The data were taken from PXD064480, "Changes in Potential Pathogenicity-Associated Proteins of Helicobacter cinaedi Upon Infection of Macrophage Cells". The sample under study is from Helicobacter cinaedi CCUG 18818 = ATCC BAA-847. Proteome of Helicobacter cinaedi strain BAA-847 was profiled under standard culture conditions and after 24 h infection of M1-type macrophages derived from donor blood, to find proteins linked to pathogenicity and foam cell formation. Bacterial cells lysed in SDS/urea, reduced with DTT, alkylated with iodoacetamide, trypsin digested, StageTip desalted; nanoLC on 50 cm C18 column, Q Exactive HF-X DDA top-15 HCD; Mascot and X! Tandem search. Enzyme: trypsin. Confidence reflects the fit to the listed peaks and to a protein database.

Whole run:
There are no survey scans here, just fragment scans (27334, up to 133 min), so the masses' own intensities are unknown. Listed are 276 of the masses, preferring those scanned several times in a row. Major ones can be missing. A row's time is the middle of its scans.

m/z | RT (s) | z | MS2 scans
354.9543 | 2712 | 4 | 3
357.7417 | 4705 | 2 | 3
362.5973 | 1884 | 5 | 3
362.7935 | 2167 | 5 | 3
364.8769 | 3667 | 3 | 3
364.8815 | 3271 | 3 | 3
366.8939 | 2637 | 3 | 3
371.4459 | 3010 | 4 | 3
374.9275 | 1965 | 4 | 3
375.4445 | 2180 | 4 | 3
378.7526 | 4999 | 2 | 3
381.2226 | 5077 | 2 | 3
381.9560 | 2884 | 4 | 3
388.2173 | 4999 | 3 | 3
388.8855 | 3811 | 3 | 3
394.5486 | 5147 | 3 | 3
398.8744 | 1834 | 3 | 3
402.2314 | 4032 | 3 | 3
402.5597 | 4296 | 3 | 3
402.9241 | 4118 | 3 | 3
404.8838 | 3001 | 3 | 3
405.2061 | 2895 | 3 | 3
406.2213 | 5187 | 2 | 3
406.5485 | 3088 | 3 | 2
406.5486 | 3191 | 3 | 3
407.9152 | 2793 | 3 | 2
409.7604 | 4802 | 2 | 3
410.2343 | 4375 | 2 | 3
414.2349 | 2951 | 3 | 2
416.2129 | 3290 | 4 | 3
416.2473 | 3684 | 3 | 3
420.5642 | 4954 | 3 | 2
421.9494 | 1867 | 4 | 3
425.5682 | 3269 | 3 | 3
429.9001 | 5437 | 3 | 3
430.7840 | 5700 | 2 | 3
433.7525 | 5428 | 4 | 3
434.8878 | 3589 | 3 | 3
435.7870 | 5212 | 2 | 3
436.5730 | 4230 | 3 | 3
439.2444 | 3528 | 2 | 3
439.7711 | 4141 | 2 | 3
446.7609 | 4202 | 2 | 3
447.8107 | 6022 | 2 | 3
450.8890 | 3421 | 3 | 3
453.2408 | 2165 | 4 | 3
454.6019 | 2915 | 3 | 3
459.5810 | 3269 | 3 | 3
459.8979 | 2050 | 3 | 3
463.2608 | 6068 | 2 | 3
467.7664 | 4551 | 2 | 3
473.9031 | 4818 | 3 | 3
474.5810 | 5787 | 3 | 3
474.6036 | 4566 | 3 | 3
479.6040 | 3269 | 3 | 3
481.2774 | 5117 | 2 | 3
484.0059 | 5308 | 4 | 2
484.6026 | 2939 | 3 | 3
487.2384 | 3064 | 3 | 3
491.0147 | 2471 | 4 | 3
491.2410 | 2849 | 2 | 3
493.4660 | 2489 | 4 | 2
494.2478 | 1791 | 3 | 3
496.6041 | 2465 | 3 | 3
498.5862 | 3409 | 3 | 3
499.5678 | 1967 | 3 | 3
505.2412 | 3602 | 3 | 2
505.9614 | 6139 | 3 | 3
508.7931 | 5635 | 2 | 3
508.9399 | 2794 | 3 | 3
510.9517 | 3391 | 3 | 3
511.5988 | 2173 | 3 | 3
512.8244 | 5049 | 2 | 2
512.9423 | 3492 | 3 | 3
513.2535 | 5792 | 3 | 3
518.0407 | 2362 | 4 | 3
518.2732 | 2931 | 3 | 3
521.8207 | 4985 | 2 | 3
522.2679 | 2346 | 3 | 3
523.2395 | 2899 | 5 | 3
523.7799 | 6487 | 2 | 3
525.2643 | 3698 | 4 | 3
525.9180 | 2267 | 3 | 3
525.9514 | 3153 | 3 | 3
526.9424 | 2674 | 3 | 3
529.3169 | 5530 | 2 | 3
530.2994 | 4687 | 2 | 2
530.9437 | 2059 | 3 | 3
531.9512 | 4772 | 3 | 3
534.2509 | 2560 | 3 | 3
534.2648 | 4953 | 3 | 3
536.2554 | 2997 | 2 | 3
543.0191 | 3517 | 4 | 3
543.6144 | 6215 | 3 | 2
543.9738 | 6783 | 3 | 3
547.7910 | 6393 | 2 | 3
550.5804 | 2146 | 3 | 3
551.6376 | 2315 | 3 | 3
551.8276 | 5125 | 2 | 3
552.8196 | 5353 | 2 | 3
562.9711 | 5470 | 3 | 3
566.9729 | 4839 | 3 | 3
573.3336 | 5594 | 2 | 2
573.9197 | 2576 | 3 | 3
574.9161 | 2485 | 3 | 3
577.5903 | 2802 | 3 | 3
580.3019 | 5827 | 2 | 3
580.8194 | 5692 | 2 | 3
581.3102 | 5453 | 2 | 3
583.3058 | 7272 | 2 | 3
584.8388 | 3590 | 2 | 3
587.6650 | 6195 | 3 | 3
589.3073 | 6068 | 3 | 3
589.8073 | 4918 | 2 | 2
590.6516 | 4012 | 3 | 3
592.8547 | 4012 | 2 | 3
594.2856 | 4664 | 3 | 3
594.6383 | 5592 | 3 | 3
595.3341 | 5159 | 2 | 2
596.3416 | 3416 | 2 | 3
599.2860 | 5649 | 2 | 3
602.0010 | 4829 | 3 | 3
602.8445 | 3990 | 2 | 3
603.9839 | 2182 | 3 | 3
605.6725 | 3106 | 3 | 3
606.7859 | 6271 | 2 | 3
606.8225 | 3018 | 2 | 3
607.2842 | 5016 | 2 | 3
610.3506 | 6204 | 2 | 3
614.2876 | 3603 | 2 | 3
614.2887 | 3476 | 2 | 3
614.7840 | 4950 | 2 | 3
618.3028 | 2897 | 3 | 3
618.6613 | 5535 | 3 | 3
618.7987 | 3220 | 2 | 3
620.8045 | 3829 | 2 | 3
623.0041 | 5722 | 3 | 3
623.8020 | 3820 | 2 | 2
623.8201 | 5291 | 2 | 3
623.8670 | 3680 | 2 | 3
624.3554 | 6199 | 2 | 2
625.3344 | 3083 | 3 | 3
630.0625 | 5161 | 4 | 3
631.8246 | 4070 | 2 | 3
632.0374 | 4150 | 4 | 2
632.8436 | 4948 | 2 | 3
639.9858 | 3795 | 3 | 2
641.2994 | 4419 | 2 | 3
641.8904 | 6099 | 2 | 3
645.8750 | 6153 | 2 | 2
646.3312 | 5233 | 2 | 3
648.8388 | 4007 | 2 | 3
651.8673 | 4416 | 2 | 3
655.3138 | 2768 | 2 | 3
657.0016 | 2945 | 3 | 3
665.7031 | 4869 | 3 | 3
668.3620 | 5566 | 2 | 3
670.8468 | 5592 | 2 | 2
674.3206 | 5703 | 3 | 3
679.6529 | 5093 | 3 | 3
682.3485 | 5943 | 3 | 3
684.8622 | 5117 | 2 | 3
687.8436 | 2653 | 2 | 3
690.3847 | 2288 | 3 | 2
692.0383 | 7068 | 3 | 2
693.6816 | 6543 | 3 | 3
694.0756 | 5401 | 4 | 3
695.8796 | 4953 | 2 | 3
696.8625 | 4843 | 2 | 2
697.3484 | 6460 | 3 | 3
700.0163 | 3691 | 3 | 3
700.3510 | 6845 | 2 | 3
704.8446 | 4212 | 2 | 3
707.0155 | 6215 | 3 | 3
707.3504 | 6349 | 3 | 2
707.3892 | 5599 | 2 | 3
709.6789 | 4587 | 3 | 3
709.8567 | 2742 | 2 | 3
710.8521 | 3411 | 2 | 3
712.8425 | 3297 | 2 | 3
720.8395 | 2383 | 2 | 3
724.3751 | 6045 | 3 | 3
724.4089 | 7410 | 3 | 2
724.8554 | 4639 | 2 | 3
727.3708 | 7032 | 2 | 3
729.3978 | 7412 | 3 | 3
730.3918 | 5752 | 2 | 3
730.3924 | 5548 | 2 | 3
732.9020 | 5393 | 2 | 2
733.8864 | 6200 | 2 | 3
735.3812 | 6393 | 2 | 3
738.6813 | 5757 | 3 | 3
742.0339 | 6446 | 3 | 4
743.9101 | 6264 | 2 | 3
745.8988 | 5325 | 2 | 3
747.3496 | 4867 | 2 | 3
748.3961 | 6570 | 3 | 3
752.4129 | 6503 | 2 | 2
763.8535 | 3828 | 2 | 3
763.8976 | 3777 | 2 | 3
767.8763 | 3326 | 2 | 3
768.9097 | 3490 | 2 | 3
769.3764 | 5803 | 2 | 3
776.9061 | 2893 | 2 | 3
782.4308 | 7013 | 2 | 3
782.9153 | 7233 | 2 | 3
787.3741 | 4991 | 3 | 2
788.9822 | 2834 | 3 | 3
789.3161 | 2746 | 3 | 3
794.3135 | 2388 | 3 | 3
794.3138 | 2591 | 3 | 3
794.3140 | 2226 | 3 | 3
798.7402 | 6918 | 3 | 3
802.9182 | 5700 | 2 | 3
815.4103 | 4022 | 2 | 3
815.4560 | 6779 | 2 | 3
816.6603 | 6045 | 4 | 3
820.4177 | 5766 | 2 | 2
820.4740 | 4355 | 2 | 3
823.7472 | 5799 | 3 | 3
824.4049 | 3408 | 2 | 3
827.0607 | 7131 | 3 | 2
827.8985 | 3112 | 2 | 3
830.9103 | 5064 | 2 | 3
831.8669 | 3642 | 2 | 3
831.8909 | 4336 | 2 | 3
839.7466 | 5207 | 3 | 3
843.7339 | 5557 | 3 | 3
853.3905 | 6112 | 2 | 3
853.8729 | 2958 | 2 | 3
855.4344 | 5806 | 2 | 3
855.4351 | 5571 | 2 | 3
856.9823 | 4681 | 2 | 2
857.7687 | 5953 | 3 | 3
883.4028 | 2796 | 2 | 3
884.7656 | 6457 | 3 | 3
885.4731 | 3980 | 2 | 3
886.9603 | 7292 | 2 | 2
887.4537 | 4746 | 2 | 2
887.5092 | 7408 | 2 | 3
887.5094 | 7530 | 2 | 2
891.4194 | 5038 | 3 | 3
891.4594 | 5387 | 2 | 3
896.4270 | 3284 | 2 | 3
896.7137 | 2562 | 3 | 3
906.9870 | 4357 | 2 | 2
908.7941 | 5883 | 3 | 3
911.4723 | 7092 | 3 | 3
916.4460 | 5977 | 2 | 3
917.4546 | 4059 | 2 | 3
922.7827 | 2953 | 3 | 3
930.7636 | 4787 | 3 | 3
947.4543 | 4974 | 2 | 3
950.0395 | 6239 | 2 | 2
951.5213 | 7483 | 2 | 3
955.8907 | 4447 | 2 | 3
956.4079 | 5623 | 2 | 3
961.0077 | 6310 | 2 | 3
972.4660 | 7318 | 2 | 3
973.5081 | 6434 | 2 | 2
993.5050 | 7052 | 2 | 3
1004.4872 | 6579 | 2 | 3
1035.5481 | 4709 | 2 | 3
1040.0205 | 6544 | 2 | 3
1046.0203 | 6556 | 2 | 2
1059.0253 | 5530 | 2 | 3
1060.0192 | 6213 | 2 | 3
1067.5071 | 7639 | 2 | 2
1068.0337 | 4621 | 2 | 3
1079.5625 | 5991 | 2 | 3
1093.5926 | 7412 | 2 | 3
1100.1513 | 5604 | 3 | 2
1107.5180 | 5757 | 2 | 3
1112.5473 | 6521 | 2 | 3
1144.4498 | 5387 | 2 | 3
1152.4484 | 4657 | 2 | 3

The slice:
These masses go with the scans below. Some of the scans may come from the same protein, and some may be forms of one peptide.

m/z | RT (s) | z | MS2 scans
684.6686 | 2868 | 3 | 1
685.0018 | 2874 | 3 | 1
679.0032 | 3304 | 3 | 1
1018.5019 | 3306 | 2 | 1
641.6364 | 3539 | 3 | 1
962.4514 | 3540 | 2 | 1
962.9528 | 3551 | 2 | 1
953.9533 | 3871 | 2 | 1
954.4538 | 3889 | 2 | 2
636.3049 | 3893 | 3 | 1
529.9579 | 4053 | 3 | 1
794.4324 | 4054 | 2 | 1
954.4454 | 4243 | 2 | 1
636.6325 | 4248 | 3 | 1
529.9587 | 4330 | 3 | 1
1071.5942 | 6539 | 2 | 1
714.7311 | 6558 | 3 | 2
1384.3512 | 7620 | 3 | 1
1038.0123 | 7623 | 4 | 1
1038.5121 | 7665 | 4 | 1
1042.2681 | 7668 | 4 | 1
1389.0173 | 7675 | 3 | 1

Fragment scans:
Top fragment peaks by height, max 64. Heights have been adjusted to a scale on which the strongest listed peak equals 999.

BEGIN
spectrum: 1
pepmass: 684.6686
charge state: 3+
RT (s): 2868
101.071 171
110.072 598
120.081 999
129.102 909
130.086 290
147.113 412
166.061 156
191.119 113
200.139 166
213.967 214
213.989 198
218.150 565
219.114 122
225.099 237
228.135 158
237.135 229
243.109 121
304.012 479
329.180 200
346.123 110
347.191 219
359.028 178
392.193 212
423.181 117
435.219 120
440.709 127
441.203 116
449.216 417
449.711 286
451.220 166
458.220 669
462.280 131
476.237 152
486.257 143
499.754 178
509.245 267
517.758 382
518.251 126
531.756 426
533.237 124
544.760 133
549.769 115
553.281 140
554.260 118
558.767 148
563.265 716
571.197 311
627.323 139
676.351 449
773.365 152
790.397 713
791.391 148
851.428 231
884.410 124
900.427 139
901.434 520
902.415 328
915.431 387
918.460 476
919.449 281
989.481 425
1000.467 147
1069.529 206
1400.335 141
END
Ion assignments: immonium F 120.081 | y1-H2O 129.102 | y5 563.265 | y7 790.397 | b8^2 458.220 | immonium H 110.072 | y2 218.150 | y8-NH3 901.434 | y8 918.460 | y6 676.351 | b9^2 531.756 | y9 989.481 | b8-H2O^2 449.216 | y1 147.113 | b8 915.431 | y1-NH3 130.086 | b8-NH3^2 449.711 | b4-NH3 509.245 | y3 347.191 | b7-H2O^2 392.193 | y3-H2O 329.180 | immonium Q 101.071 | y2-H2O 200.139 | y8-NH3^2 451.220 | int. NL 228.135 | y4 476.237 | y7-NH3 773.365 | b10-NH3^2 558.767 | y8-H2O 900.427 | b5 627.323 | b4-CH4SO 462.280 | int. FA 219.114 | int. QN 243.109 | int. FA-CO 191.119 | int. SEE 346.123
Sequence: KM(ox)LHTSSNFAQNLSEEAK isolated at M+1 [near certain]

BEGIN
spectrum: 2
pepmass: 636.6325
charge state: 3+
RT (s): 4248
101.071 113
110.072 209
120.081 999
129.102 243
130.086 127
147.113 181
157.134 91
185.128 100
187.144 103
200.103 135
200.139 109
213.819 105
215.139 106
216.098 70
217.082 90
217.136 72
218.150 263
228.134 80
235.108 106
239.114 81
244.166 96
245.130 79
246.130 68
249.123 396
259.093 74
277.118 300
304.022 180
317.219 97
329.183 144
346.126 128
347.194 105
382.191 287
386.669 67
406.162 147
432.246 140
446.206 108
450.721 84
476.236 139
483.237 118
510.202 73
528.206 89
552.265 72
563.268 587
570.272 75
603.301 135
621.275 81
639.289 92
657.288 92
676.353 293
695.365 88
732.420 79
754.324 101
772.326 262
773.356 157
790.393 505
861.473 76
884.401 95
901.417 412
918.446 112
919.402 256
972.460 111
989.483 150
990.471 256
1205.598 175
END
Ion assignments: immonium F 120.081 | y5 563.268 | y7 790.393 | y8-NH3 901.417 | y6 676.353 | b3 382.191 | y2 218.150 | b7 772.326 | b8 919.402 | y1-H2O 129.102 | immonium H 110.072 | y1 147.113 | y7-NH3 773.356 | y9 989.483 | y3-H2O 329.183 | y4 476.236 | int. AQ 200.103 | int. SEE 346.126 | y1-NH3 130.086 | b4 483.237 | immonium Q 101.071 | y8 918.446 | y9-NH3 972.460 | y2-H2O 200.139 | y3 347.194 | b7-H2O 754.324 | b6-H2O 639.289 | int. SE 217.082 | y8-H2O^2 450.721 | int. HT 239.114 | int. NL 228.134 | b2 245.130 | b5 570.272 | int. EE 259.093 | a2 217.136 | b5-H2O 552.265 | b7^2 386.669
Sequence: MLHTSSN(deam)FAQNLSEEAK [very likely]

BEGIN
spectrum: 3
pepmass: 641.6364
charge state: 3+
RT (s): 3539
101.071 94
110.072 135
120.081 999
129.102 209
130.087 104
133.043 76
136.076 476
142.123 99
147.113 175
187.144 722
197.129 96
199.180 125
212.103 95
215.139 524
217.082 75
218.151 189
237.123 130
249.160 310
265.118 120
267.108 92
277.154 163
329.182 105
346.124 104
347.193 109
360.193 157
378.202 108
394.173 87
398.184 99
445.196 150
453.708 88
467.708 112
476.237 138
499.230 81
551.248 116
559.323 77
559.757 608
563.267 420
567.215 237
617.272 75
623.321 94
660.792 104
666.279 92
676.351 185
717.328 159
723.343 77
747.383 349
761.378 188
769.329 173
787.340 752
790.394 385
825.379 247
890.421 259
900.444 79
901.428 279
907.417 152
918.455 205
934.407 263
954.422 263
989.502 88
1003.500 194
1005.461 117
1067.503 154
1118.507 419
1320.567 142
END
Against scan 2, the neutral mass is about 15.01 Da heavier. The peaks in common include that scan's y2, y3, y4, y5, y6, y7, y8 and y9. Moved by the same mass, divided by the ion's charge: that scan's b7 to 787.340, b7^2 to 394.173, b8 to 934.407.
Ion assignments: immonium F 120.081 | b7 787.340 | y5 563.267 | y7 790.394 | y8-NH3 901.428 | b8 934.407 | y1-H2O 129.102 | y8 918.455 | y2 218.151 | y6 676.351 | y1 147.113 | b7-H2O 769.329 | y4 476.237 | immonium H 110.072 | b9 1005.461 | b8^2 467.708 | y3 347.193 | y3-H2O 329.182 | int. SEE 346.124 | y1-NH3 130.087 | b3 398.184 | b2-CH4SO 197.129 | immonium Q 101.071 | y9 989.502 | b7^2 394.173 | b4 499.230 | y8-H2O 900.444 | b7-CH4SO 723.343
Sequence: M(ox)LHTSSNFAQNLSEEAK [near certain]

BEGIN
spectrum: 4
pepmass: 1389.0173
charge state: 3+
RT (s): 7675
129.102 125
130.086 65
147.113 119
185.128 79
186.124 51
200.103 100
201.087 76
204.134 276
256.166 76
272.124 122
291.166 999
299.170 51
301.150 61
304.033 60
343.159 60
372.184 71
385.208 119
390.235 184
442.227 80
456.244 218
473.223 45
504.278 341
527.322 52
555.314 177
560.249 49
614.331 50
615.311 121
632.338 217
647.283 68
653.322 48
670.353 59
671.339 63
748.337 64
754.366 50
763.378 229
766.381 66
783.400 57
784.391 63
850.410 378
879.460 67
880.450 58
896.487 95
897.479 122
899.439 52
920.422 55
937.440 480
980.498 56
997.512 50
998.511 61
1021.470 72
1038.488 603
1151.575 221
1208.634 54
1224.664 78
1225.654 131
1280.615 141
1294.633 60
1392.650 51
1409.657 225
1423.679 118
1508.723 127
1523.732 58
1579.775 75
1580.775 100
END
Ion assignments: y3 291.166 | y5 504.278 | y2 204.134 | b5 456.244 | y6 632.338 | y4 390.235 | b6 555.314 | y1-H2O 129.102 | int. AEA 272.124 | y6-NH3 615.311 | b4 385.208 | y1 147.113 | int. QA 200.103 | b9 896.487 | b2 185.128 | b12 1224.664 | int. AE 201.087 | b3 256.166 | b9-NH3 879.460 | b8-NH3 766.381 | y1-NH3 130.086 | int. QTA 301.150 | b8 783.400 | b10-NH3 980.498 | a6 527.322 | int. QAV 299.170 | y2-H2O 186.124 | y6-H2O 614.331 | int. EEIT 473.223
Sequence: ALAEAVNNLTNLTNSQASSLEQTAQAVEEITSSM(ox)QNVSGK [very likely]

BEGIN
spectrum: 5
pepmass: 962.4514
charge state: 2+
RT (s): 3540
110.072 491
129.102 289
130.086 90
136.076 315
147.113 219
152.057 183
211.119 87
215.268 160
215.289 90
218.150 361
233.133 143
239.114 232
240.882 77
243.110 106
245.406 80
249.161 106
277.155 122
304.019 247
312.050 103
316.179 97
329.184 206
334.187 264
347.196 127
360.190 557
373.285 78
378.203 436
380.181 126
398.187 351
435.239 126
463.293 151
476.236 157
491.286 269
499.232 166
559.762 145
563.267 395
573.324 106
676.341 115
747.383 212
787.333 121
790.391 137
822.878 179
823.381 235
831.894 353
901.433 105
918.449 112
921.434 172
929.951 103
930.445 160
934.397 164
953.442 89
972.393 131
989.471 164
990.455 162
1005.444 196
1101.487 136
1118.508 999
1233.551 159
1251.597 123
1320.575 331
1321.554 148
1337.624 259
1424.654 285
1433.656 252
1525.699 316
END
Ion assignments: immonium H 110.072 | y5 563.267 | y2 218.150 | y15^2 831.894 | b3 398.187 | y14 1525.699 | y1-H2O 129.102 | y13 1424.654 | b3-CH4SO 334.187 | y12 1337.624 | y15-NH3^2 823.381 | int. HT 239.114 | y1 147.113 | y3-H2O 329.184 | b9 1005.444 | y15-H2O^2 822.878 | b4 499.232 | y9 989.471 | b8 934.397 | precursor-CH4SO^2 13C 930.445 | y11-NH3 1233.551 | y4 476.236 | a2 233.133 | y7 790.391 | y3 347.196 | b3-H2O 380.181 | b7 787.333 | y6 676.341 | y8 918.449 | int. QN 243.110 | y8-NH3 901.433 | precursor-CH4SO^2 929.951 | y1-NH3 130.086 | precursor-NH3^2 953.442 | int. HT-CO 211.119
Sequence: M(ox)LHTSSNFAQNLSEEAK isolated at M+1 [near certain]

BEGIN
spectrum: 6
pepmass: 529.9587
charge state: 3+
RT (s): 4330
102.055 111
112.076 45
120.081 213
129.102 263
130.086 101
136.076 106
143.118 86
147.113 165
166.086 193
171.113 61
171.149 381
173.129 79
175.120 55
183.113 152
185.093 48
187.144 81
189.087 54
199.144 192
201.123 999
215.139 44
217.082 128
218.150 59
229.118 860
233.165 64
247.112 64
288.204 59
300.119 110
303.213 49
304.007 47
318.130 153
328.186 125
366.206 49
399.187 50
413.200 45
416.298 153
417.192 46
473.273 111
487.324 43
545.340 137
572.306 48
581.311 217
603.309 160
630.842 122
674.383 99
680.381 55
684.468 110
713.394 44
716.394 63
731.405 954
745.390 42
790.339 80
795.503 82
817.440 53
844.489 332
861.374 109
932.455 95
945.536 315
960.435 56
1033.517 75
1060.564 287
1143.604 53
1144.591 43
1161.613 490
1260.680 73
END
Ion assignments: a2 201.123 | y6 731.405 | b2 229.118 | y10 1161.613 | int. VV-CO 171.149 | y7 844.489 | y8 945.536 | y9 1060.564 | y1-H2O 129.102 | y10^2 581.311 | int. VV 199.144 | y1 147.113 | int. TN(deam)T 318.130 | y3 416.298 | y4 545.340 | int. TN(deam) 217.082 | b3 328.186 | y11^2 630.842 | immonium E 102.055 | y8^2 473.273 | int. TN(deam)T-H2O 300.119 | y1-NH3 130.086 | y5 674.383 | int. LG-CO 143.118 | int. TL-CO 187.144 | y11 1260.680 | int. LG 171.113 | y12^2 680.381 | int. TN(deam)-CO 189.087 | y10-H2O 1143.604 | y6^2 366.206 | y2 303.213 | y10-H2O^2 572.306 | int. TL 215.139 | y6-H2O 713.394 | y10-NH3 1144.591
Sequence: VEVVTN(deam)TLGEEIRK [near certain]

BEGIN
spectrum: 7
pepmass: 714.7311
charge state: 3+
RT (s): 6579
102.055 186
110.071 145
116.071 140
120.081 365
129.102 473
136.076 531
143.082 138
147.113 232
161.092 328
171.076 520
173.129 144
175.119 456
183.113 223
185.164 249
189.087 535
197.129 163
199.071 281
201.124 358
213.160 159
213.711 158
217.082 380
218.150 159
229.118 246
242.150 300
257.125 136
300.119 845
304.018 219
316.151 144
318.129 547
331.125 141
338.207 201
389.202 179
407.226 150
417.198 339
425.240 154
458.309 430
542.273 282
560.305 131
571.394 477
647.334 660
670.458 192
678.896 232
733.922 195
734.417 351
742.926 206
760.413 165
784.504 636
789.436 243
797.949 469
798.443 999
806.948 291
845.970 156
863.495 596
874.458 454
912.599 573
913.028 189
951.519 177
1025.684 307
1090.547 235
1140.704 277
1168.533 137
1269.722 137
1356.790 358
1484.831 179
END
Ion assignments: y14-NH3^2 798.443 | b3-H2O 300.119 | y7 784.504 | y15^2 863.495 | y8 912.599 | b3 318.129 | b2 189.087 | b2-H2O 171.076 | y5 571.394 | y14-H2O^2 797.949 | y1 175.119 | y4 458.309 | int. SE 217.082 | y12 1356.790 | int. EV-CO 201.124 | y13-NH3^2 734.417 | b4 417.198 | a2 161.092 | y9 1025.684 | int. IQ 242.150 | y14^2 806.948 | int. SE-H2O 199.071 | y10 1140.704 | int. VI-CO 185.164 | int. EV 229.118 | y12^2 678.896 | y13^2 742.926 | y13-H2O^2 733.922 | y6 670.458 | y16^2 913.028 | immonium E 102.055 | a4 389.202 | y13 1484.831 | int. VI 213.160 | int. SEV 316.151 | int. QQ 257.125
Sequence: TSEVIQQSEDIKNVIGIIR [near certain]

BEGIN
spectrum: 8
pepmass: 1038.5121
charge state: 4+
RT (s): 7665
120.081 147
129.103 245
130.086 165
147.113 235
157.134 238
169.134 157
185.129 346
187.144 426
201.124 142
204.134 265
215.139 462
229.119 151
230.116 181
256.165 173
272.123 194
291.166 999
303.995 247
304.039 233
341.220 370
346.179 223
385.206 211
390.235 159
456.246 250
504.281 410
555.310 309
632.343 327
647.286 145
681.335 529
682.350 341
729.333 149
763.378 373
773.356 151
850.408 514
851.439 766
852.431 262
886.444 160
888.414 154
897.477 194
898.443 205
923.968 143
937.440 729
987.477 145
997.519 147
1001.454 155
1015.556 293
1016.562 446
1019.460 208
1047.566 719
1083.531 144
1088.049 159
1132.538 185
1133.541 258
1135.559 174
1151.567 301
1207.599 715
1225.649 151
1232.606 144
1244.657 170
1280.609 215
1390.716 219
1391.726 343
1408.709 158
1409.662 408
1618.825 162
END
Ion assignments: y3 291.166 | y9 937.440 | y8 850.408 | y5 504.281 | y13 1409.662 | y7 763.378 | b2 185.129 | y6 632.343 | b6 555.310 | y11 1151.567 | y2 204.134 | b5 456.246 | y1-H2O 129.103 | a2 157.134 | y1 147.113 | y12 1280.609 | b4 385.206 | int. AEA 272.123 | b9 897.477 | b3 256.165 | y1-NH3 130.086 | y4 390.235 | b12 1225.649
Sequence: ALAEAVN(deam)NLTNLTNSQASSLEQTAQAVEEITSSMQNVSGK isolated at M+1 [long shot]; ALAEAVNN(deam)LTNLTNSQASSLEQTAQAVEEITSSMQNVSGK isolated at M+1 [long shot]; ALAEAVNNLTNLTNSQASSLEQTAQAVEEITSSMQNVSGK isolated at M+2 [long shot]; ALAEAVNNLTN(deam)LTNSQASSLEQTAQAVEEITSSMQNVSGK isolated at M+1 [long shot]

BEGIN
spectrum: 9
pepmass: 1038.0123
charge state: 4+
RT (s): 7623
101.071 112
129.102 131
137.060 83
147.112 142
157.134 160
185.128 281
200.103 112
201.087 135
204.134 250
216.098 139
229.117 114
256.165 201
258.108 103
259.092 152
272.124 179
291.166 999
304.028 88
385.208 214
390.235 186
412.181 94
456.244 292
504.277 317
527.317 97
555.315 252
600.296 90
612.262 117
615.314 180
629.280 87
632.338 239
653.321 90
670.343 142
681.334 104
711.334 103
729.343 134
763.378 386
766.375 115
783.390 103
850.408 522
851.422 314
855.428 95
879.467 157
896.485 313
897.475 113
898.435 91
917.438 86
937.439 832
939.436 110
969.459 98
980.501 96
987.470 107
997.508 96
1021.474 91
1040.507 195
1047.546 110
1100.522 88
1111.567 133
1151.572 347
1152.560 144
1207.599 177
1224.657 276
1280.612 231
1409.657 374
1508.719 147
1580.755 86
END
Relative to scan 4, this peptide measures about 16.01 Da lighter. Shared peaks include scan 4's b9, b12, y1, y2, y3, y4, y5 and y6.
Ion assignments: y3 291.166 | y9 937.439 | y8 850.408 | y7 763.378 | y13 1409.657 | y11 1151.572 | y5 504.277 | b9 896.485 | b5 456.244 | b2 185.128 | b12 1224.657 | b6 555.315 | y2 204.134 | y6 632.338 | y12 1280.612 | b4 385.208 | b3 256.165 | y4 390.235 | y6-NH3 615.314 | int. AEA 272.124 | a2 157.134 | int. EE 259.092 | y14 1508.719 | y1 147.112 | int. TN 216.098 | int. AE 201.087 | b11 1111.567 | y1-H2O 129.102 | b8-NH3 766.375 | int. VE 229.117 | int. QA 200.103 | immonium Q 101.071 | int. EQ 258.108 | a6 527.317 | b10-NH3 980.501
Sequence: ALAEAVNNLTNLTNSQASSLEQTAQAVEEITSSMQNVSGK [near certain]

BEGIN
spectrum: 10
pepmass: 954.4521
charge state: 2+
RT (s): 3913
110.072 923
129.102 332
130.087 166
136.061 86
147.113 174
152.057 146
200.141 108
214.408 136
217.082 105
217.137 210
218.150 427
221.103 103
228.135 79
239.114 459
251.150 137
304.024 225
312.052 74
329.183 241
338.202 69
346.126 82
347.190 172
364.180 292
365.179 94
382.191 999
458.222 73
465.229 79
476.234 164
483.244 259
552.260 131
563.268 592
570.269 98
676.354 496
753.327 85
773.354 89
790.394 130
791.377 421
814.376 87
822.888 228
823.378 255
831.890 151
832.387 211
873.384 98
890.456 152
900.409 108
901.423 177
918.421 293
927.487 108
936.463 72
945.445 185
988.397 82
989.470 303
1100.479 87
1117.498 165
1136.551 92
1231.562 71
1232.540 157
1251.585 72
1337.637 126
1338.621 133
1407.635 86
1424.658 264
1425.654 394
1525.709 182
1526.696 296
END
Ion assignments: b3 382.191 | immonium H 110.072 | y5 563.268 | y6 676.354 | int. HT 239.114 | y2 218.150 | y13 13C 1425.654 | y1-H2O 129.102 | b9 989.470 | b8 918.421 | b3-H2O 364.180 | y13 1424.658 | b4 483.244 | y15-NH3^2 823.378 | y3-H2O 329.183 | y15-H2O^2 822.888 | y15^2 13C 832.387 | a2 217.137 | precursor-NH3^2 945.445 | y14 1525.709 | y8-NH3 901.423 | y1 147.113 | y3 347.190 | y1-NH3 130.087 | b10 1117.498 | y4 476.234 | y15^2 831.890 | int. LH 251.150 | b5-H2O 552.260 | y7 790.394 | y12 1337.637 | y2-H2O 200.141 | b8-H2O 900.409 | int. SE 217.082 | int. HT-H2O 221.103 | b5 570.269 | y10 1136.551 | y7-NH3 773.354 | b10-NH3 1100.479 | y13-NH3 1407.635 | b7-H2O 753.327 | int. SEE 346.126 | b4-H2O 465.229 | int. NL 228.135 | y4-H2O 458.222 | b11 1231.562
Sequence: MLHTSSNFAQNLSEEAK isolated at M+1 [very likely]

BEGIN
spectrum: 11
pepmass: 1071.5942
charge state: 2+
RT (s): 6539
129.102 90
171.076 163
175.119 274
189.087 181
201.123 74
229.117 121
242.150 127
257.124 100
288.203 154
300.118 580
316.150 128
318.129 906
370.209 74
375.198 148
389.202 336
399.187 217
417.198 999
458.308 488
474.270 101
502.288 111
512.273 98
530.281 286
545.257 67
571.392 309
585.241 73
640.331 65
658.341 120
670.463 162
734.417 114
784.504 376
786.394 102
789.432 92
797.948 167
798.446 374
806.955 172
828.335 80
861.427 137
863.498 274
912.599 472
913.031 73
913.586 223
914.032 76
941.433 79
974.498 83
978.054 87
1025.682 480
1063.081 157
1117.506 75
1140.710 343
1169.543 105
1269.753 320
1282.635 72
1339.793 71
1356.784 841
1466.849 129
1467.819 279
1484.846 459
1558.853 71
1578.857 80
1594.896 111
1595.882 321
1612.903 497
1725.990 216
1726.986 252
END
The same neutral mass as scan 7, at another charge. Shared peaks include that scan's y8, y9, y10, y12, y13, y14^2, y15^2 and y16^2.
Ion assignments: b4 417.198 | b3 318.129 | y12 1356.784 | b3-H2O 300.118 | y14 1612.903 | y4 458.308 | y9 1025.682 | y8 912.599 | y13 1484.846 | y7 784.504 | y14-NH3^2 798.446 | y10 1140.710 | a4 389.202 | y14-NH3 1595.882 | y11 1269.753 | y5 571.392 | b5 530.281 | y13-NH3 1467.819 | y15^2 863.498 | y1 175.119 | y15 13C 1726.986 | b4-H2O 399.187 | y15 1725.990 | b2 189.087 | y14^2 806.955 | y14-H2O^2 797.948 | b2-H2O 171.076 | y6 670.463 | precursor-NH3^2 1063.081 | y2 288.203 | int. SEV 316.150 | int. IQ 242.150 | int. EV 229.117 | b6 658.341 | y13-NH3^2 734.417 | a5 502.288 | y14-H2O 1594.896 | b7 786.394 | int. QQ 257.124 | b5-H2O 512.273 | b10 1117.506 | int. EV-CO 201.123 | int. IQQ 370.209 | y16^2 913.031 | b6-H2O 640.331
Sequence: TSEVIQQSEDIKNVIGIIR [near certain]

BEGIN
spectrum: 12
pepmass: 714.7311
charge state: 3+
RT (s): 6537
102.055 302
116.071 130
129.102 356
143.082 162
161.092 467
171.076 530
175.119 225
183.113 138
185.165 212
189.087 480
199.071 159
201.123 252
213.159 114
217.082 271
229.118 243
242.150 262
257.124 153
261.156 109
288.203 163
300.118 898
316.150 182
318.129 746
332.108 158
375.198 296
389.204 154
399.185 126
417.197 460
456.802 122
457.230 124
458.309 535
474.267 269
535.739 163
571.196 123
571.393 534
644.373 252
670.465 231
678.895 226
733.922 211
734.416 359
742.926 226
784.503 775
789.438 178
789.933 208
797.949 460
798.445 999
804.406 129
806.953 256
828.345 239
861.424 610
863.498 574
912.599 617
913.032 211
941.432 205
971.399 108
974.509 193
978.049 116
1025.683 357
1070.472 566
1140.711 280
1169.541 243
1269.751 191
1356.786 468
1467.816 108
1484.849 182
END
Same precursor as scan 7. Shared peaks include that scan's y10, y12, y12^2, y13, y13^2, y14^2, y15^2 and y16^2.
Ion assignments: y14-NH3^2 798.445 | b3-H2O 300.118 | y7 784.503 | b3 318.129 | y8 912.599 | y15^2 863.498 | y4 458.309 | y5 571.393 | b2-H2O 171.076 | b2 189.087 | y12 1356.786 | a2 161.092 | b4 417.197 | y14-H2O^2 797.949 | y13-NH3^2 734.416 | y9 1025.683 | immonium E 102.055 | y10 1140.711 | int. SE 217.082 | int. IQ 242.150 | y14^2 806.953 | int. EV-CO 201.123 | int. EV 229.118 | y6 670.465 | y13^2 742.926 | y12^2 678.895 | y1 175.119 | int. VI-CO 185.165 | y16^2 913.032 | y13-H2O^2 733.922 | y11 1269.751 | int. SEV 316.150 | y13 1484.849 | y2 288.203 | int. SE-H2O 199.071 | int. SED 332.108 | a4 389.204 | int. QQ 257.124 | b4-H2O 399.185 | y8^2 456.802 | int. VI 213.159 | y13-NH3 1467.816
Sequence: TSEVIQQSEDIKNVIGIIR [near certain]
Likely also present: VC(cam)SHTGWLEVLGC(cam)GIVNNK (3+), giving y2 261.156 | y3 375.198 | y4 474.267 | y6 644.373 | y7 804.406 | b7 828.345 | y8 861.424 | b8 941.432 | y9 974.509 | b9 1070.472 | b10 1169.541

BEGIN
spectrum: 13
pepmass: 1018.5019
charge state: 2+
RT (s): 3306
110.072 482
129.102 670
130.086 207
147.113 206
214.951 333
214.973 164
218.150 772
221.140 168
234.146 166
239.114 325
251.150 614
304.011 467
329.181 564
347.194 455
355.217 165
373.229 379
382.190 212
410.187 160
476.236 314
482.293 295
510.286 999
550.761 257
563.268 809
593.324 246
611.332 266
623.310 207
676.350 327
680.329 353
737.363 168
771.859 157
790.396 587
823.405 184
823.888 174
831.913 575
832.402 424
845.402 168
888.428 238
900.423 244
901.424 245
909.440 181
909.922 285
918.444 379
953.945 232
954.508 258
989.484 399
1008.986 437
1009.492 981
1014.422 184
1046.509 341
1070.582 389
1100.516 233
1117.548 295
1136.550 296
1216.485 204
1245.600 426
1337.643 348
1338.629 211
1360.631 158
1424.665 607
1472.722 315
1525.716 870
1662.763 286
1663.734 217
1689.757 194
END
Ion assignments: b4 510.286 | precursor-NH3^2 1009.492 | y14 1525.716 | y5 563.268 | y2 218.150 | y1-H2O 129.102 | int. LH 251.150 | y13 1424.665 | y7 790.396 | y3-H2O 329.181 | immonium H 110.072 | y3 347.194 | precursor-H2O^2 1008.986 | b11 1245.600 | y9 989.484 | y8 918.444 | b3 373.229 | b12^2 680.329 | y12 1337.643 | b9 1046.509 | y6 676.350 | int. HT 239.114 | b13 1472.722 | y4 476.236 | y10 1136.550 | a4 482.293 | b10 1117.548 | y15 1662.763 | b5 611.332 | b10-NH3^2 550.761 | b5-H2O 593.324 | y8-NH3 901.424 | b16-H2O^2 900.423 | y16^2 888.428 | b10-NH3 1100.516 | y17^2 953.945 | int. MLH 382.190 | y1-NH3 130.086 | b11^2 623.310 | y1 147.113 | b16^2 909.440 | b3-H2O 355.217 | b14-NH3^2 771.859
Sequence: KMLHTSSNFAQNLSEEAK isolated at M+1 [near certain]

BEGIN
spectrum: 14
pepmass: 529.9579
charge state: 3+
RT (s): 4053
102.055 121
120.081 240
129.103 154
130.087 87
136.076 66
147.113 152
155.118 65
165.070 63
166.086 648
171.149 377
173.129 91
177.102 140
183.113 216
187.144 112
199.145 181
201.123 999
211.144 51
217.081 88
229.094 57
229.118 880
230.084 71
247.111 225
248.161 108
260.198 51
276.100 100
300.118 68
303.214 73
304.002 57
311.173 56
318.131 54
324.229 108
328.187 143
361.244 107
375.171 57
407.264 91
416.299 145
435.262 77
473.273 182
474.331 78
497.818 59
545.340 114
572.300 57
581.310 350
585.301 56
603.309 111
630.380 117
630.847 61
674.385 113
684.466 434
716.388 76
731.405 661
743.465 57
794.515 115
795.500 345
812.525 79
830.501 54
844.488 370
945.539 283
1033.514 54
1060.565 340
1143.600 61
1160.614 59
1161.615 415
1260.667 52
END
The same precursor as scan 6, but 5 min earlier. Recurring here: scan 6's y6, y7, y8, y8^2, y9, y10, y10^2 and y11^2.
Ion assignments: a2 201.123 | b2 229.118 | y6 731.405 | y10 1161.615 | int. VV-CO 171.149 | y7 844.488 | y10^2 581.310 | y9 1060.565 | y8 945.539 | y8^2 473.273 | int. VV 199.145 | y1-H2O 129.103 | y1 147.113 | y3 416.299 | b3 328.187 | immonium E 102.055 | y4 545.340 | y5 674.385 | int. TN(deam) 217.081 | y1-NH3 130.087 | y2 303.214 | int. TN(deam)T-H2O 300.118 | y11^2 630.847 | y10-H2O 1143.600 | y10-H2O^2 572.300 | int. TN(deam)T 318.131
Sequence: VEVVTN(deam)TLGEEIRK [near certain]

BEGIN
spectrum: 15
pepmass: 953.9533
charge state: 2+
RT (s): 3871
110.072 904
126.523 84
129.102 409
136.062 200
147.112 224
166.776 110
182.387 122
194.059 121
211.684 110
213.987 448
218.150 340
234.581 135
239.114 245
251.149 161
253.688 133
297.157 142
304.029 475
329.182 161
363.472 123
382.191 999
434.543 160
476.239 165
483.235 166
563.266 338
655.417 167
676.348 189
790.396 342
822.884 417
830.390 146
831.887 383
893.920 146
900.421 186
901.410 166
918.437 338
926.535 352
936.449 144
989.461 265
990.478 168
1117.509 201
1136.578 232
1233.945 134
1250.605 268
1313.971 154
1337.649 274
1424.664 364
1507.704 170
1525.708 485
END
Compared with scan 2, the neutral mass is about 0.98 Da lighter. Recurring here: scan 2's b4, y1, y2, y4, y5, y6, y7 and y8.
Ion assignments: b3 382.191 | immonium H 110.072 | y14 1525.708 | y15-H2O^2 822.884 | y1-H2O 129.102 | y15^2 831.887 | y13 1424.664 | y7 790.396 | y2 218.150 | y5 563.266 | y8 918.437 | y12 1337.649 | y11 1250.605 | b9 989.461 | int. HT 239.114 | y10 1136.578 | y1 147.112 | b10 1117.509 | y6 676.348 | b8-H2O 900.421 | y14-H2O 1507.704 | b4 483.235 | y8-NH3 901.410 | y4 476.239 | y3-H2O 329.182 | int. LH 251.149
Sequence: MLHTSSNFAQNLSEEAK [near certain]

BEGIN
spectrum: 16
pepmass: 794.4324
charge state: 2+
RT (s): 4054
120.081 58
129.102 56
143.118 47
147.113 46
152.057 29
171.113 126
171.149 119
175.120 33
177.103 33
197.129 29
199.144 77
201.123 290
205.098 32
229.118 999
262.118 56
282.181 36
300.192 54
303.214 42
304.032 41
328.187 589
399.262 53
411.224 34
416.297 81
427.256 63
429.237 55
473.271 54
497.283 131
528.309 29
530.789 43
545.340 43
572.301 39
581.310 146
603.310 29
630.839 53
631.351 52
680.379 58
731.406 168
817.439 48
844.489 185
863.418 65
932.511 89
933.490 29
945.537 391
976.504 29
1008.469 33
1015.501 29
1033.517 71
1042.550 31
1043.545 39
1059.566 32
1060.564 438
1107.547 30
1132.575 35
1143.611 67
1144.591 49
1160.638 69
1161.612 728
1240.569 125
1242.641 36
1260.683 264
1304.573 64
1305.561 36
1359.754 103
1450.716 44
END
Same neutral mass as scan 14, at another charge and at about the same time. Shared peaks include that scan's y6, y7, y8, y8^2, y9, y10, y10^2 and y11^2.
Ion assignments: b2 229.118 | y10 1161.612 | b3 328.187 | y9 1060.564 | y8 945.537 | a2 201.123 | y11 1260.683 | y7 844.489 | y6 731.406 | y10^2 581.310 | int. LG 171.113 | int. VV-CO 171.149 | y12 1359.754 | y3 416.297 | int. VV 199.144 | y10-H2O 1143.611 | b4 427.256 | y12^2 680.379 | y1-H2O 129.102 | int. EVVT 429.237 | y8^2 473.271 | a3 300.192 | y11^2 630.839 | a4 399.262 | y10-NH3 1144.591 | int. LG-CO 143.118 | y1 147.113 | y4 545.340 | y9^2 530.789 | y2 303.214 | y10-H2O^2 572.301 | y9-H2O 13C 1043.545 | y9-H2O 1042.550 | b5 528.309
Sequence: VEVVTN(deam)TLGEEIRK [near certain]

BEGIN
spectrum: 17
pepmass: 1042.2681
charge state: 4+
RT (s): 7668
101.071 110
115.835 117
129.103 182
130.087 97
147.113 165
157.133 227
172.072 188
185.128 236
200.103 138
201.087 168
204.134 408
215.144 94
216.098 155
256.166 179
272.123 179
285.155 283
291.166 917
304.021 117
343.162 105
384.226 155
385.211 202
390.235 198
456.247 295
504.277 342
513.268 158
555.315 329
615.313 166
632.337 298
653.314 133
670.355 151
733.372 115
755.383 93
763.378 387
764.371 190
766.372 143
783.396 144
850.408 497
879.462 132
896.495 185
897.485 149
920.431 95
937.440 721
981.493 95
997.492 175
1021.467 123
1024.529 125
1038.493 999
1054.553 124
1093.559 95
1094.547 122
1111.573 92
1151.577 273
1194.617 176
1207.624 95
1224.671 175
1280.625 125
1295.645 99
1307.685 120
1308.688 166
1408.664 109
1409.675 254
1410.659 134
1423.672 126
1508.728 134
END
Ion assignments: y3 291.166 | y2 204.134 | y5 504.277 | b6 555.315 | y6 632.337 | b5 456.247 | int. AVN 285.155 | b2 185.128 | a2 157.133 | b4 385.211 | y4 390.235 | b9 896.495 | y1-H2O 129.103 | b3 256.166 | int. AEA 272.123 | b12 1224.671 | int. AE 201.087 | y6-NH3 615.313 | b13-NH3 1308.688 | y1 147.113 | int. TN 216.098 | b8 783.396 | b8-NH3 766.372 | int. QA 200.103 | b9-NH3 879.462 | b11-NH3 1094.547 | b13-H2O 1307.685 | immonium Q 101.071 | y1-NH3 130.087 | b11-H2O 1093.559 | b12-NH3 1207.624 | b11 1111.573
Sequence: ALAEAVNNLTNLTNSQASSLEQTAQAVEEITSSM(ox)QNVSGK isolated at M+1 [very likely]

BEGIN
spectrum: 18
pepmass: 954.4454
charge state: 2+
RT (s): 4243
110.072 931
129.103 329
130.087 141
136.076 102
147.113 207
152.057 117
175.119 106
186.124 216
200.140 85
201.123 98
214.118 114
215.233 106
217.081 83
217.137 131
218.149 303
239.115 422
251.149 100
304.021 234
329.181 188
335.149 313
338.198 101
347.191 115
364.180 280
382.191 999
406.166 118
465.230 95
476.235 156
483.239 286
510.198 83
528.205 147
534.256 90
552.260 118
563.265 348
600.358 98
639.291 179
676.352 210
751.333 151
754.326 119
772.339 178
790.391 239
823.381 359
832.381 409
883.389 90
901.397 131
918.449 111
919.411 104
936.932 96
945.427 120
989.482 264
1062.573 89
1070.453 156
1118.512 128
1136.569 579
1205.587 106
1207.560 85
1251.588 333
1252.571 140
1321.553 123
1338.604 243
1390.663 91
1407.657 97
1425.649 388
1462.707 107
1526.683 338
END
The same neutral mass as scan 2, in a different charge state and at about the same time. Shared peaks include that scan's y2, y3, y4, y5, y6, y7, y8 and y9.
Ion assignments: b3 382.191 | immonium H 110.072 | y10 1136.569 | int. HT 239.115 | y15^2 832.381 | y13 1425.649 | y15-H2O^2 823.381 | y5 563.265 | y14 1526.683 | y11 1251.588 | y1-H2O 129.103 | y2 218.149 | b4 483.239 | b3-H2O 364.180 | y9 989.482 | y12 1338.604 | y7 790.391 | y6 676.352 | y1 147.113 | y3-H2O 329.181 | b6-H2O 639.291 | b7 772.339 | y4 476.235 | y1-NH3 130.087 | a2 217.137 | b8-H2O 901.397 | b10 1118.512 | precursor-H2O^2 945.427 | b7-H2O 754.326 | b5-H2O 552.260 | y3 347.191 | y8 918.449 | b8 919.411 | int. LH 251.149 | y2-NH3 201.123 | y13-H2O 1407.657 | b4-H2O 465.230 | y2-H2O 200.140 | int. SE 217.081
Sequence: MLHTSSN(deam)FAQNLSEEAK [near certain]

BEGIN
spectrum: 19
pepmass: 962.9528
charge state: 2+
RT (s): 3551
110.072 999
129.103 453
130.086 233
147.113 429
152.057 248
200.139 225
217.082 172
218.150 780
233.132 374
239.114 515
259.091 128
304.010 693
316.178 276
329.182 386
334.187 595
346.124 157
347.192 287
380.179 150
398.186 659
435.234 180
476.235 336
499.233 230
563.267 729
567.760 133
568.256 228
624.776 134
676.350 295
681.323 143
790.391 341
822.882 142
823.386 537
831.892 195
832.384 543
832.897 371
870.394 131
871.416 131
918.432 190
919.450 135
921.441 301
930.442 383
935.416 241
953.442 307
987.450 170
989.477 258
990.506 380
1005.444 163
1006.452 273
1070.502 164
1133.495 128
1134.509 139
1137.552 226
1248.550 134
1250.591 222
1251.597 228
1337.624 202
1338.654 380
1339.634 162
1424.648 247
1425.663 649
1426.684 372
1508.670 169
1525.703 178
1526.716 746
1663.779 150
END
Ion assignments: immonium H 110.072 | y2 218.150 | y14 13C 1526.716 | y5 563.267 | b3 398.186 | y13 13C 1425.663 | b3-CH4SO 334.187 | y15-NH3^2 823.386 | int. HT 239.114 | y1-H2O 129.103 | y1 147.113 | y3-H2O 329.182 | a2 233.132 | y7 790.391 | y4 476.235 | precursor-NH3^2 953.442 | y6 676.350 | y3 347.192 | b9 13C 1006.452 | y9 989.477 | y13 1424.648 | y1-NH3 130.086 | b4 499.233 | y11 13C 1251.597 | b5-H2O 568.256 | y2-H2O 200.139 | y11 1250.591 | y12 1337.624 | y15^2 831.892 | b4-CH4SO 435.234 | y14 1525.703 | int. SE 217.082 | y14-NH3 1508.670 | b9 1005.444 | int. SEE 346.124 | b3-H2O 380.179 | y15-H2O^2 822.882 | b10 1133.495 | int. EE 259.091
Sequence: M(ox)LHTSSNFAQNLSEEAK isolated at M+2 [near certain]

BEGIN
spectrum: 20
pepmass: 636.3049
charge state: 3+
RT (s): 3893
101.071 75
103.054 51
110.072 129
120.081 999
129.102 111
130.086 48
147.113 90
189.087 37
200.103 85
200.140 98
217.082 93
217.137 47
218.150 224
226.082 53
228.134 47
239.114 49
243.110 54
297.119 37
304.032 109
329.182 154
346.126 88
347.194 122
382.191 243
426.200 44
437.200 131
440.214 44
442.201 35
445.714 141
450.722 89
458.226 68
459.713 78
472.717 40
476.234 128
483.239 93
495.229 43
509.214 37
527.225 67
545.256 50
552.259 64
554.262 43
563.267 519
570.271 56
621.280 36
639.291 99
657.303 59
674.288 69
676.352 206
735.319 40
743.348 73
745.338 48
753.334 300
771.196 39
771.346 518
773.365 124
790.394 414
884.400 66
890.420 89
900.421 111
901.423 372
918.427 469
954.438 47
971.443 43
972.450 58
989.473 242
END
Same neutral mass as scan 15, at another charge and at about the same time. Recurring here: scan 15's b3, b4, y1, y2, y4, y5, y6 and y7.
Ion assignments: immonium F 120.081 | y5 563.267 | b7 771.346 | y7 790.394 | y8-NH3 901.423 | b7-H2O 753.334 | b3 382.191 | y2 218.150 | y6 676.352 | y3-H2O 329.182 | immonium H 110.072 | y4 476.234 | y7-NH3 773.365 | y3 347.194 | y1-H2O 129.102 | b6-H2O 639.291 | y2-H2O 200.140 | int. SE 217.082 | b4 483.239 | y1 147.113 | y8-H2O^2 450.722 | int. SEE 346.126 | int. AQ 200.103 | b8^2 459.713 | immonium Q 101.071 | a7 743.348 | y4-H2O 458.226 | b5-H2O 552.259 | b6 657.303 | b5 570.271 | int. QN 243.110 | y5-H2O 545.256 | int. HT 239.114 | y1-NH3 130.086 | int. NL 228.134 | a2 217.137 | b9^2 495.229 | b9-H2O 971.443 | int. TS 189.087
Sequence: MLHTSSNFAQNLSEEAK [near certain]

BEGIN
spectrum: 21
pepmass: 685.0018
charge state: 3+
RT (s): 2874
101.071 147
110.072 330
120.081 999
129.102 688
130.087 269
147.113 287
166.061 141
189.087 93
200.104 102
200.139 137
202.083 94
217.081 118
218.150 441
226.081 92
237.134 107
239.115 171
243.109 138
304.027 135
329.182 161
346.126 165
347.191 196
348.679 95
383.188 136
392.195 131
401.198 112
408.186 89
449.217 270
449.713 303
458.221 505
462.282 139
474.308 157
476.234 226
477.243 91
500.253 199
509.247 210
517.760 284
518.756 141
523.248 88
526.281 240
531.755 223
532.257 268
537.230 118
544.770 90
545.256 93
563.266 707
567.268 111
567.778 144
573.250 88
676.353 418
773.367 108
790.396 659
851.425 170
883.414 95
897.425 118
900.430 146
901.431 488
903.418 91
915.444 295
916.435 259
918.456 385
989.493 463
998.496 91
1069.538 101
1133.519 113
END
Ion assignments: immonium F 120.081 | y5 563.266 | y1-H2O 129.102 | y7 790.396 | b8^2 458.221 | y8-NH3 901.431 | y9 989.493 | y2 218.150 | y6 676.353 | y8 918.456 | immonium H 110.072 | b8-NH3^2 449.713 | b8 915.444 | y1 147.113 | b8-H2O^2 449.217 | y1-NH3 130.087 | b9^2 13C 532.257 | b4 526.281 | y4 476.234 | b9^2 531.755 | b4-NH3 509.247 | y3 347.191 | int. HT 239.115 | int. SEE 346.126 | y3-H2O 329.182 | immonium Q 101.071 | y8-H2O 900.430 | b4-CH4SO 462.282 | int. QN 243.109 | y2-H2O 200.139 | b7-H2O^2 392.195 | int. SE 217.081 | b8-H2O 897.425 | b7^2 401.198 | b10^2 567.268 | y7-NH3 773.367 | int. AQ 200.104 | b10-CH4SO 1069.538 | b6-H2O^2 348.679 | int. SN 202.083 | int. TS 189.087 | y5-H2O 545.256 | b9-NH3^2 523.248
Sequence: KM(ox)LHTSSNFAQNLSEEAK isolated at M+2 [near certain]

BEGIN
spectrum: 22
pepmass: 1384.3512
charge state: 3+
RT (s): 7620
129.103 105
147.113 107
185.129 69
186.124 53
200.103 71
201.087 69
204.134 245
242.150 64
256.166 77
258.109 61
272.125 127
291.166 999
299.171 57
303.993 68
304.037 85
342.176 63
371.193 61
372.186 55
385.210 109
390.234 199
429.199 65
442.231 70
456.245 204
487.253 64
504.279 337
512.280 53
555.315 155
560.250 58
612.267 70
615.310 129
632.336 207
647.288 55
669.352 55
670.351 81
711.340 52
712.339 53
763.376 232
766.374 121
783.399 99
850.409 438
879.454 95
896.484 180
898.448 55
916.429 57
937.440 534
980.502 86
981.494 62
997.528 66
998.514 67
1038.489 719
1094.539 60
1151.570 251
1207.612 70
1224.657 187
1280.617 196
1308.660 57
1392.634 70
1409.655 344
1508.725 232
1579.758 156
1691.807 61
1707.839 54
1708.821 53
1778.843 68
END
Ion assignments: y3 291.166 | y10 1038.489 | y9 937.440 | y8 850.409 | y13 1409.655 | y5 504.279 | y11 1151.570 | y2 204.134 | y7 763.376 | y14 1508.725 | y6 632.336 | b5 456.245 | y4 390.234 | y12 1280.617 | b12 1224.657 | b9 896.484 | y15 1579.758 | b6 555.315 | y6-NH3 615.310 | int. AEA 272.125 | b8-NH3 766.374 | b4 385.210 | y1 147.113 | y1-H2O 129.103 | b8 783.399 | b9-NH3 879.454 | b10-NH3 980.502 | b7 13C 670.351 | b3 256.166 | int. QA 200.103 | y13-NH3 1392.634 | b2 185.129 | int. AE 201.087 | y17 1778.843 | b10 997.528 | int. AVEE 429.199 | y5-NH3 487.253 | int. NNL 342.176 | int. LEQ 371.193 | int. EQ 258.109 | b11-NH3 1094.539 | int. QAV 299.171 | int. TAQA 372.186 | b7 669.352 | y2-H2O 186.124
Sequence: ALAEAVNNLTNLTNSQASSLEQTAQAVEEITSSMQNVSGK isolated at M+2 [very likely]

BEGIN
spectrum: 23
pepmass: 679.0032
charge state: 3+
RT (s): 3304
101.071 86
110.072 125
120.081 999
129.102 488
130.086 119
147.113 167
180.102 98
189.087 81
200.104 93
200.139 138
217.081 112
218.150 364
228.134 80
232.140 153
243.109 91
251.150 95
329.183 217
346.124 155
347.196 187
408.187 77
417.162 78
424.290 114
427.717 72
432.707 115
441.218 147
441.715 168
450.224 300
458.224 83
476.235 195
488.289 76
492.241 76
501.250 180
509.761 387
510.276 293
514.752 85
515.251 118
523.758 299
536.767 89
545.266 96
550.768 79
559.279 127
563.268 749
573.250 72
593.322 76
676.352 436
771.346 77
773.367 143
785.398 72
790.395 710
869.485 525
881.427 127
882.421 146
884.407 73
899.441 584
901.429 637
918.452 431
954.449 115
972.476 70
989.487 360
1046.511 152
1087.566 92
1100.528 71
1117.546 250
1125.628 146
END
Against scan 20, the neutral mass is about 128.09 Da heavier. Shared peaks include scan 20's y1, y2, y3, y4, y5, y6 and y7. Moved by the same mass, divided by the ion's charge: that scan's b6 to 785.398 (b7 here), b7 to 899.441 (b8 here), b8^2 to 523.758 (b9^2 here), b9^2 to 559.279 (b10^2 here).
Ion assignments: immonium F 120.081 | y5 563.268 | y7 790.395 | y8-NH3 901.429 | b8 899.441 | y1-H2O 129.102 | y6 676.352 | y8 918.452 | y2 218.150 | y9 989.487 | b8^2 450.224 | b9^2 523.758 | b10 1117.546 | y3-H2O 329.183 | y4 476.235 | y3 347.196 | b8-NH3^2 441.715 | y1 147.113 | int. SEE 346.124 | b9 1046.511 | b8-H2O^2 441.218 | b8-NH3 882.421 | y7-NH3 773.367 | y2-H2O 200.139 | b10^2 559.279 | b8-H2O 881.427 | immonium H 110.072 | y1-NH3 130.086 | int. SE 217.081 | int. LH 251.150 | int. AQ 200.104 | int. QN 243.109 | immonium Q 101.071 | b9-H2O^2 514.752 | y4-H2O 458.224 | int. TS 189.087 | int. NL 228.134 | b10-NH3^2 550.768 | int. SEEA 417.162 | b5-H2O 593.322 | b7 785.398 | b10-NH3 1100.528
Sequence: KMLHTSSNFAQNLSEEAK [near certain]

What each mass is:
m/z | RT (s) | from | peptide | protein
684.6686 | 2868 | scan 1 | KM(ox)LHTSSNFAQNLSEEAK isolated at M+1 | Methyl-accepting transducer domain-containing protein (A0AAI8MMK2)
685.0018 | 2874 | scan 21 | KM(ox)LHTSSNFAQNLSEEAK isolated at M+2 | Methyl-accepting transducer domain-containing protein (A0AAI8MMK2)
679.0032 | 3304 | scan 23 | KMLHTSSNFAQNLSEEAK | Methyl-accepting transducer domain-containing protein (A0AAI8MMK2)
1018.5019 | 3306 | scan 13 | KMLHTSSNFAQNLSEEAK isolated at M+1 | Methyl-accepting transducer domain-containing protein (A0AAI8MMK2)
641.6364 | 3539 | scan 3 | M(ox)LHTSSNFAQNLSEEAK | Methyl-accepting transducer domain-containing protein (A0AAI8MMK2)
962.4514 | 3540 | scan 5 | M(ox)LHTSSNFAQNLSEEAK isolated at M+1 | Methyl-accepting transducer domain-containing protein (A0AAI8MMK2)
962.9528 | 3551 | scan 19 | M(ox)LHTSSNFAQNLSEEAK isolated at M+2 | Methyl-accepting transducer domain-containing protein (A0AAI8MMK2)
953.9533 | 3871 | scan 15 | MLHTSSNFAQNLSEEAK | Methyl-accepting transducer domain-containing protein (A0AAI8MMK2)
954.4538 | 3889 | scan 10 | MLHTSSNFAQNLSEEAK isolated at M+1 | Methyl-accepting transducer domain-containing protein (A0AAI8MMK2)
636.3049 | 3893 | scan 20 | MLHTSSNFAQNLSEEAK | Methyl-accepting transducer domain-containing protein (A0AAI8MMK2)
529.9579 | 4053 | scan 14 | VEVVTN(deam)TLGEEIRK | Methyl-accepting transducer domain-containing protein (A0AAI8MMK2)
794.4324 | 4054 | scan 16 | VEVVTN(deam)TLGEEIRK | Methyl-accepting transducer domain-containing protein (A0AAI8MMK2)
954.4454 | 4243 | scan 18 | MLHTSSN(deam)FAQNLSEEAK | Methyl-accepting transducer domain-containing protein (A0AAI8MMK2)
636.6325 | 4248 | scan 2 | MLHTSSN(deam)FAQNLSEEAK | Methyl-accepting transducer domain-containing protein (A0AAI8MMK2)
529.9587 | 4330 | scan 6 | VEVVTN(deam)TLGEEIRK | Methyl-accepting transducer domain-containing protein (A0AAI8MMK2)
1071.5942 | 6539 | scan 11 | TSEVIQQSEDIKNVIGIIR | Methyl-accepting transducer domain-containing protein (A0AAI8MMK2)
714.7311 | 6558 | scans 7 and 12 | TSEVIQQSEDIKNVIGIIR | Methyl-accepting transducer domain-containing protein (A0AAI8MMK2)
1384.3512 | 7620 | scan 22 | ALAEAVNNLTNLTNSQASSLEQTAQAVEEITSSMQNVSGK isolated at M+2 | Methyl-accepting transducer domain-containing protein (A0AAI8MMK2)
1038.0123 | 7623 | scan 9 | ALAEAVNNLTNLTNSQASSLEQTAQAVEEITSSMQNVSGK | Methyl-accepting transducer domain-containing protein (A0AAI8MMK2)
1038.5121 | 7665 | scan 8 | ALAEAVN(deam)NLTNLTNSQASSLEQTAQAVEEITSSMQNVSGK isolated at M+1 (uncertain) | Methyl-accepting transducer domain-containing protein (A0AAI8MMK2)
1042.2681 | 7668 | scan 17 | ALAEAVNNLTNLTNSQASSLEQTAQAVEEITSSM(ox)QNVSGK isolated at M+1 | Methyl-accepting transducer domain-containing protein (A0AAI8MMK2)
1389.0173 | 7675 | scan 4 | ALAEAVNNLTNLTNSQASSLEQTAQAVEEITSSM(ox)QNVSGK | Methyl-accepting transducer domain-containing protein (A0AAI8MMK2)

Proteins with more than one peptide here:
- Scans 1, 2, 3, 4, 5, 6, 7, 8, 9, 10, 11, 12, 13, 14, 15, 16, 17, 18, 19, 20, 21, 22 and 23: 5 peptides of Methyl-accepting transducer domain-containing protein (HCBAA847_0440, A0AAI8MMK2). These scans cover residues 496-585 of its 705 residues.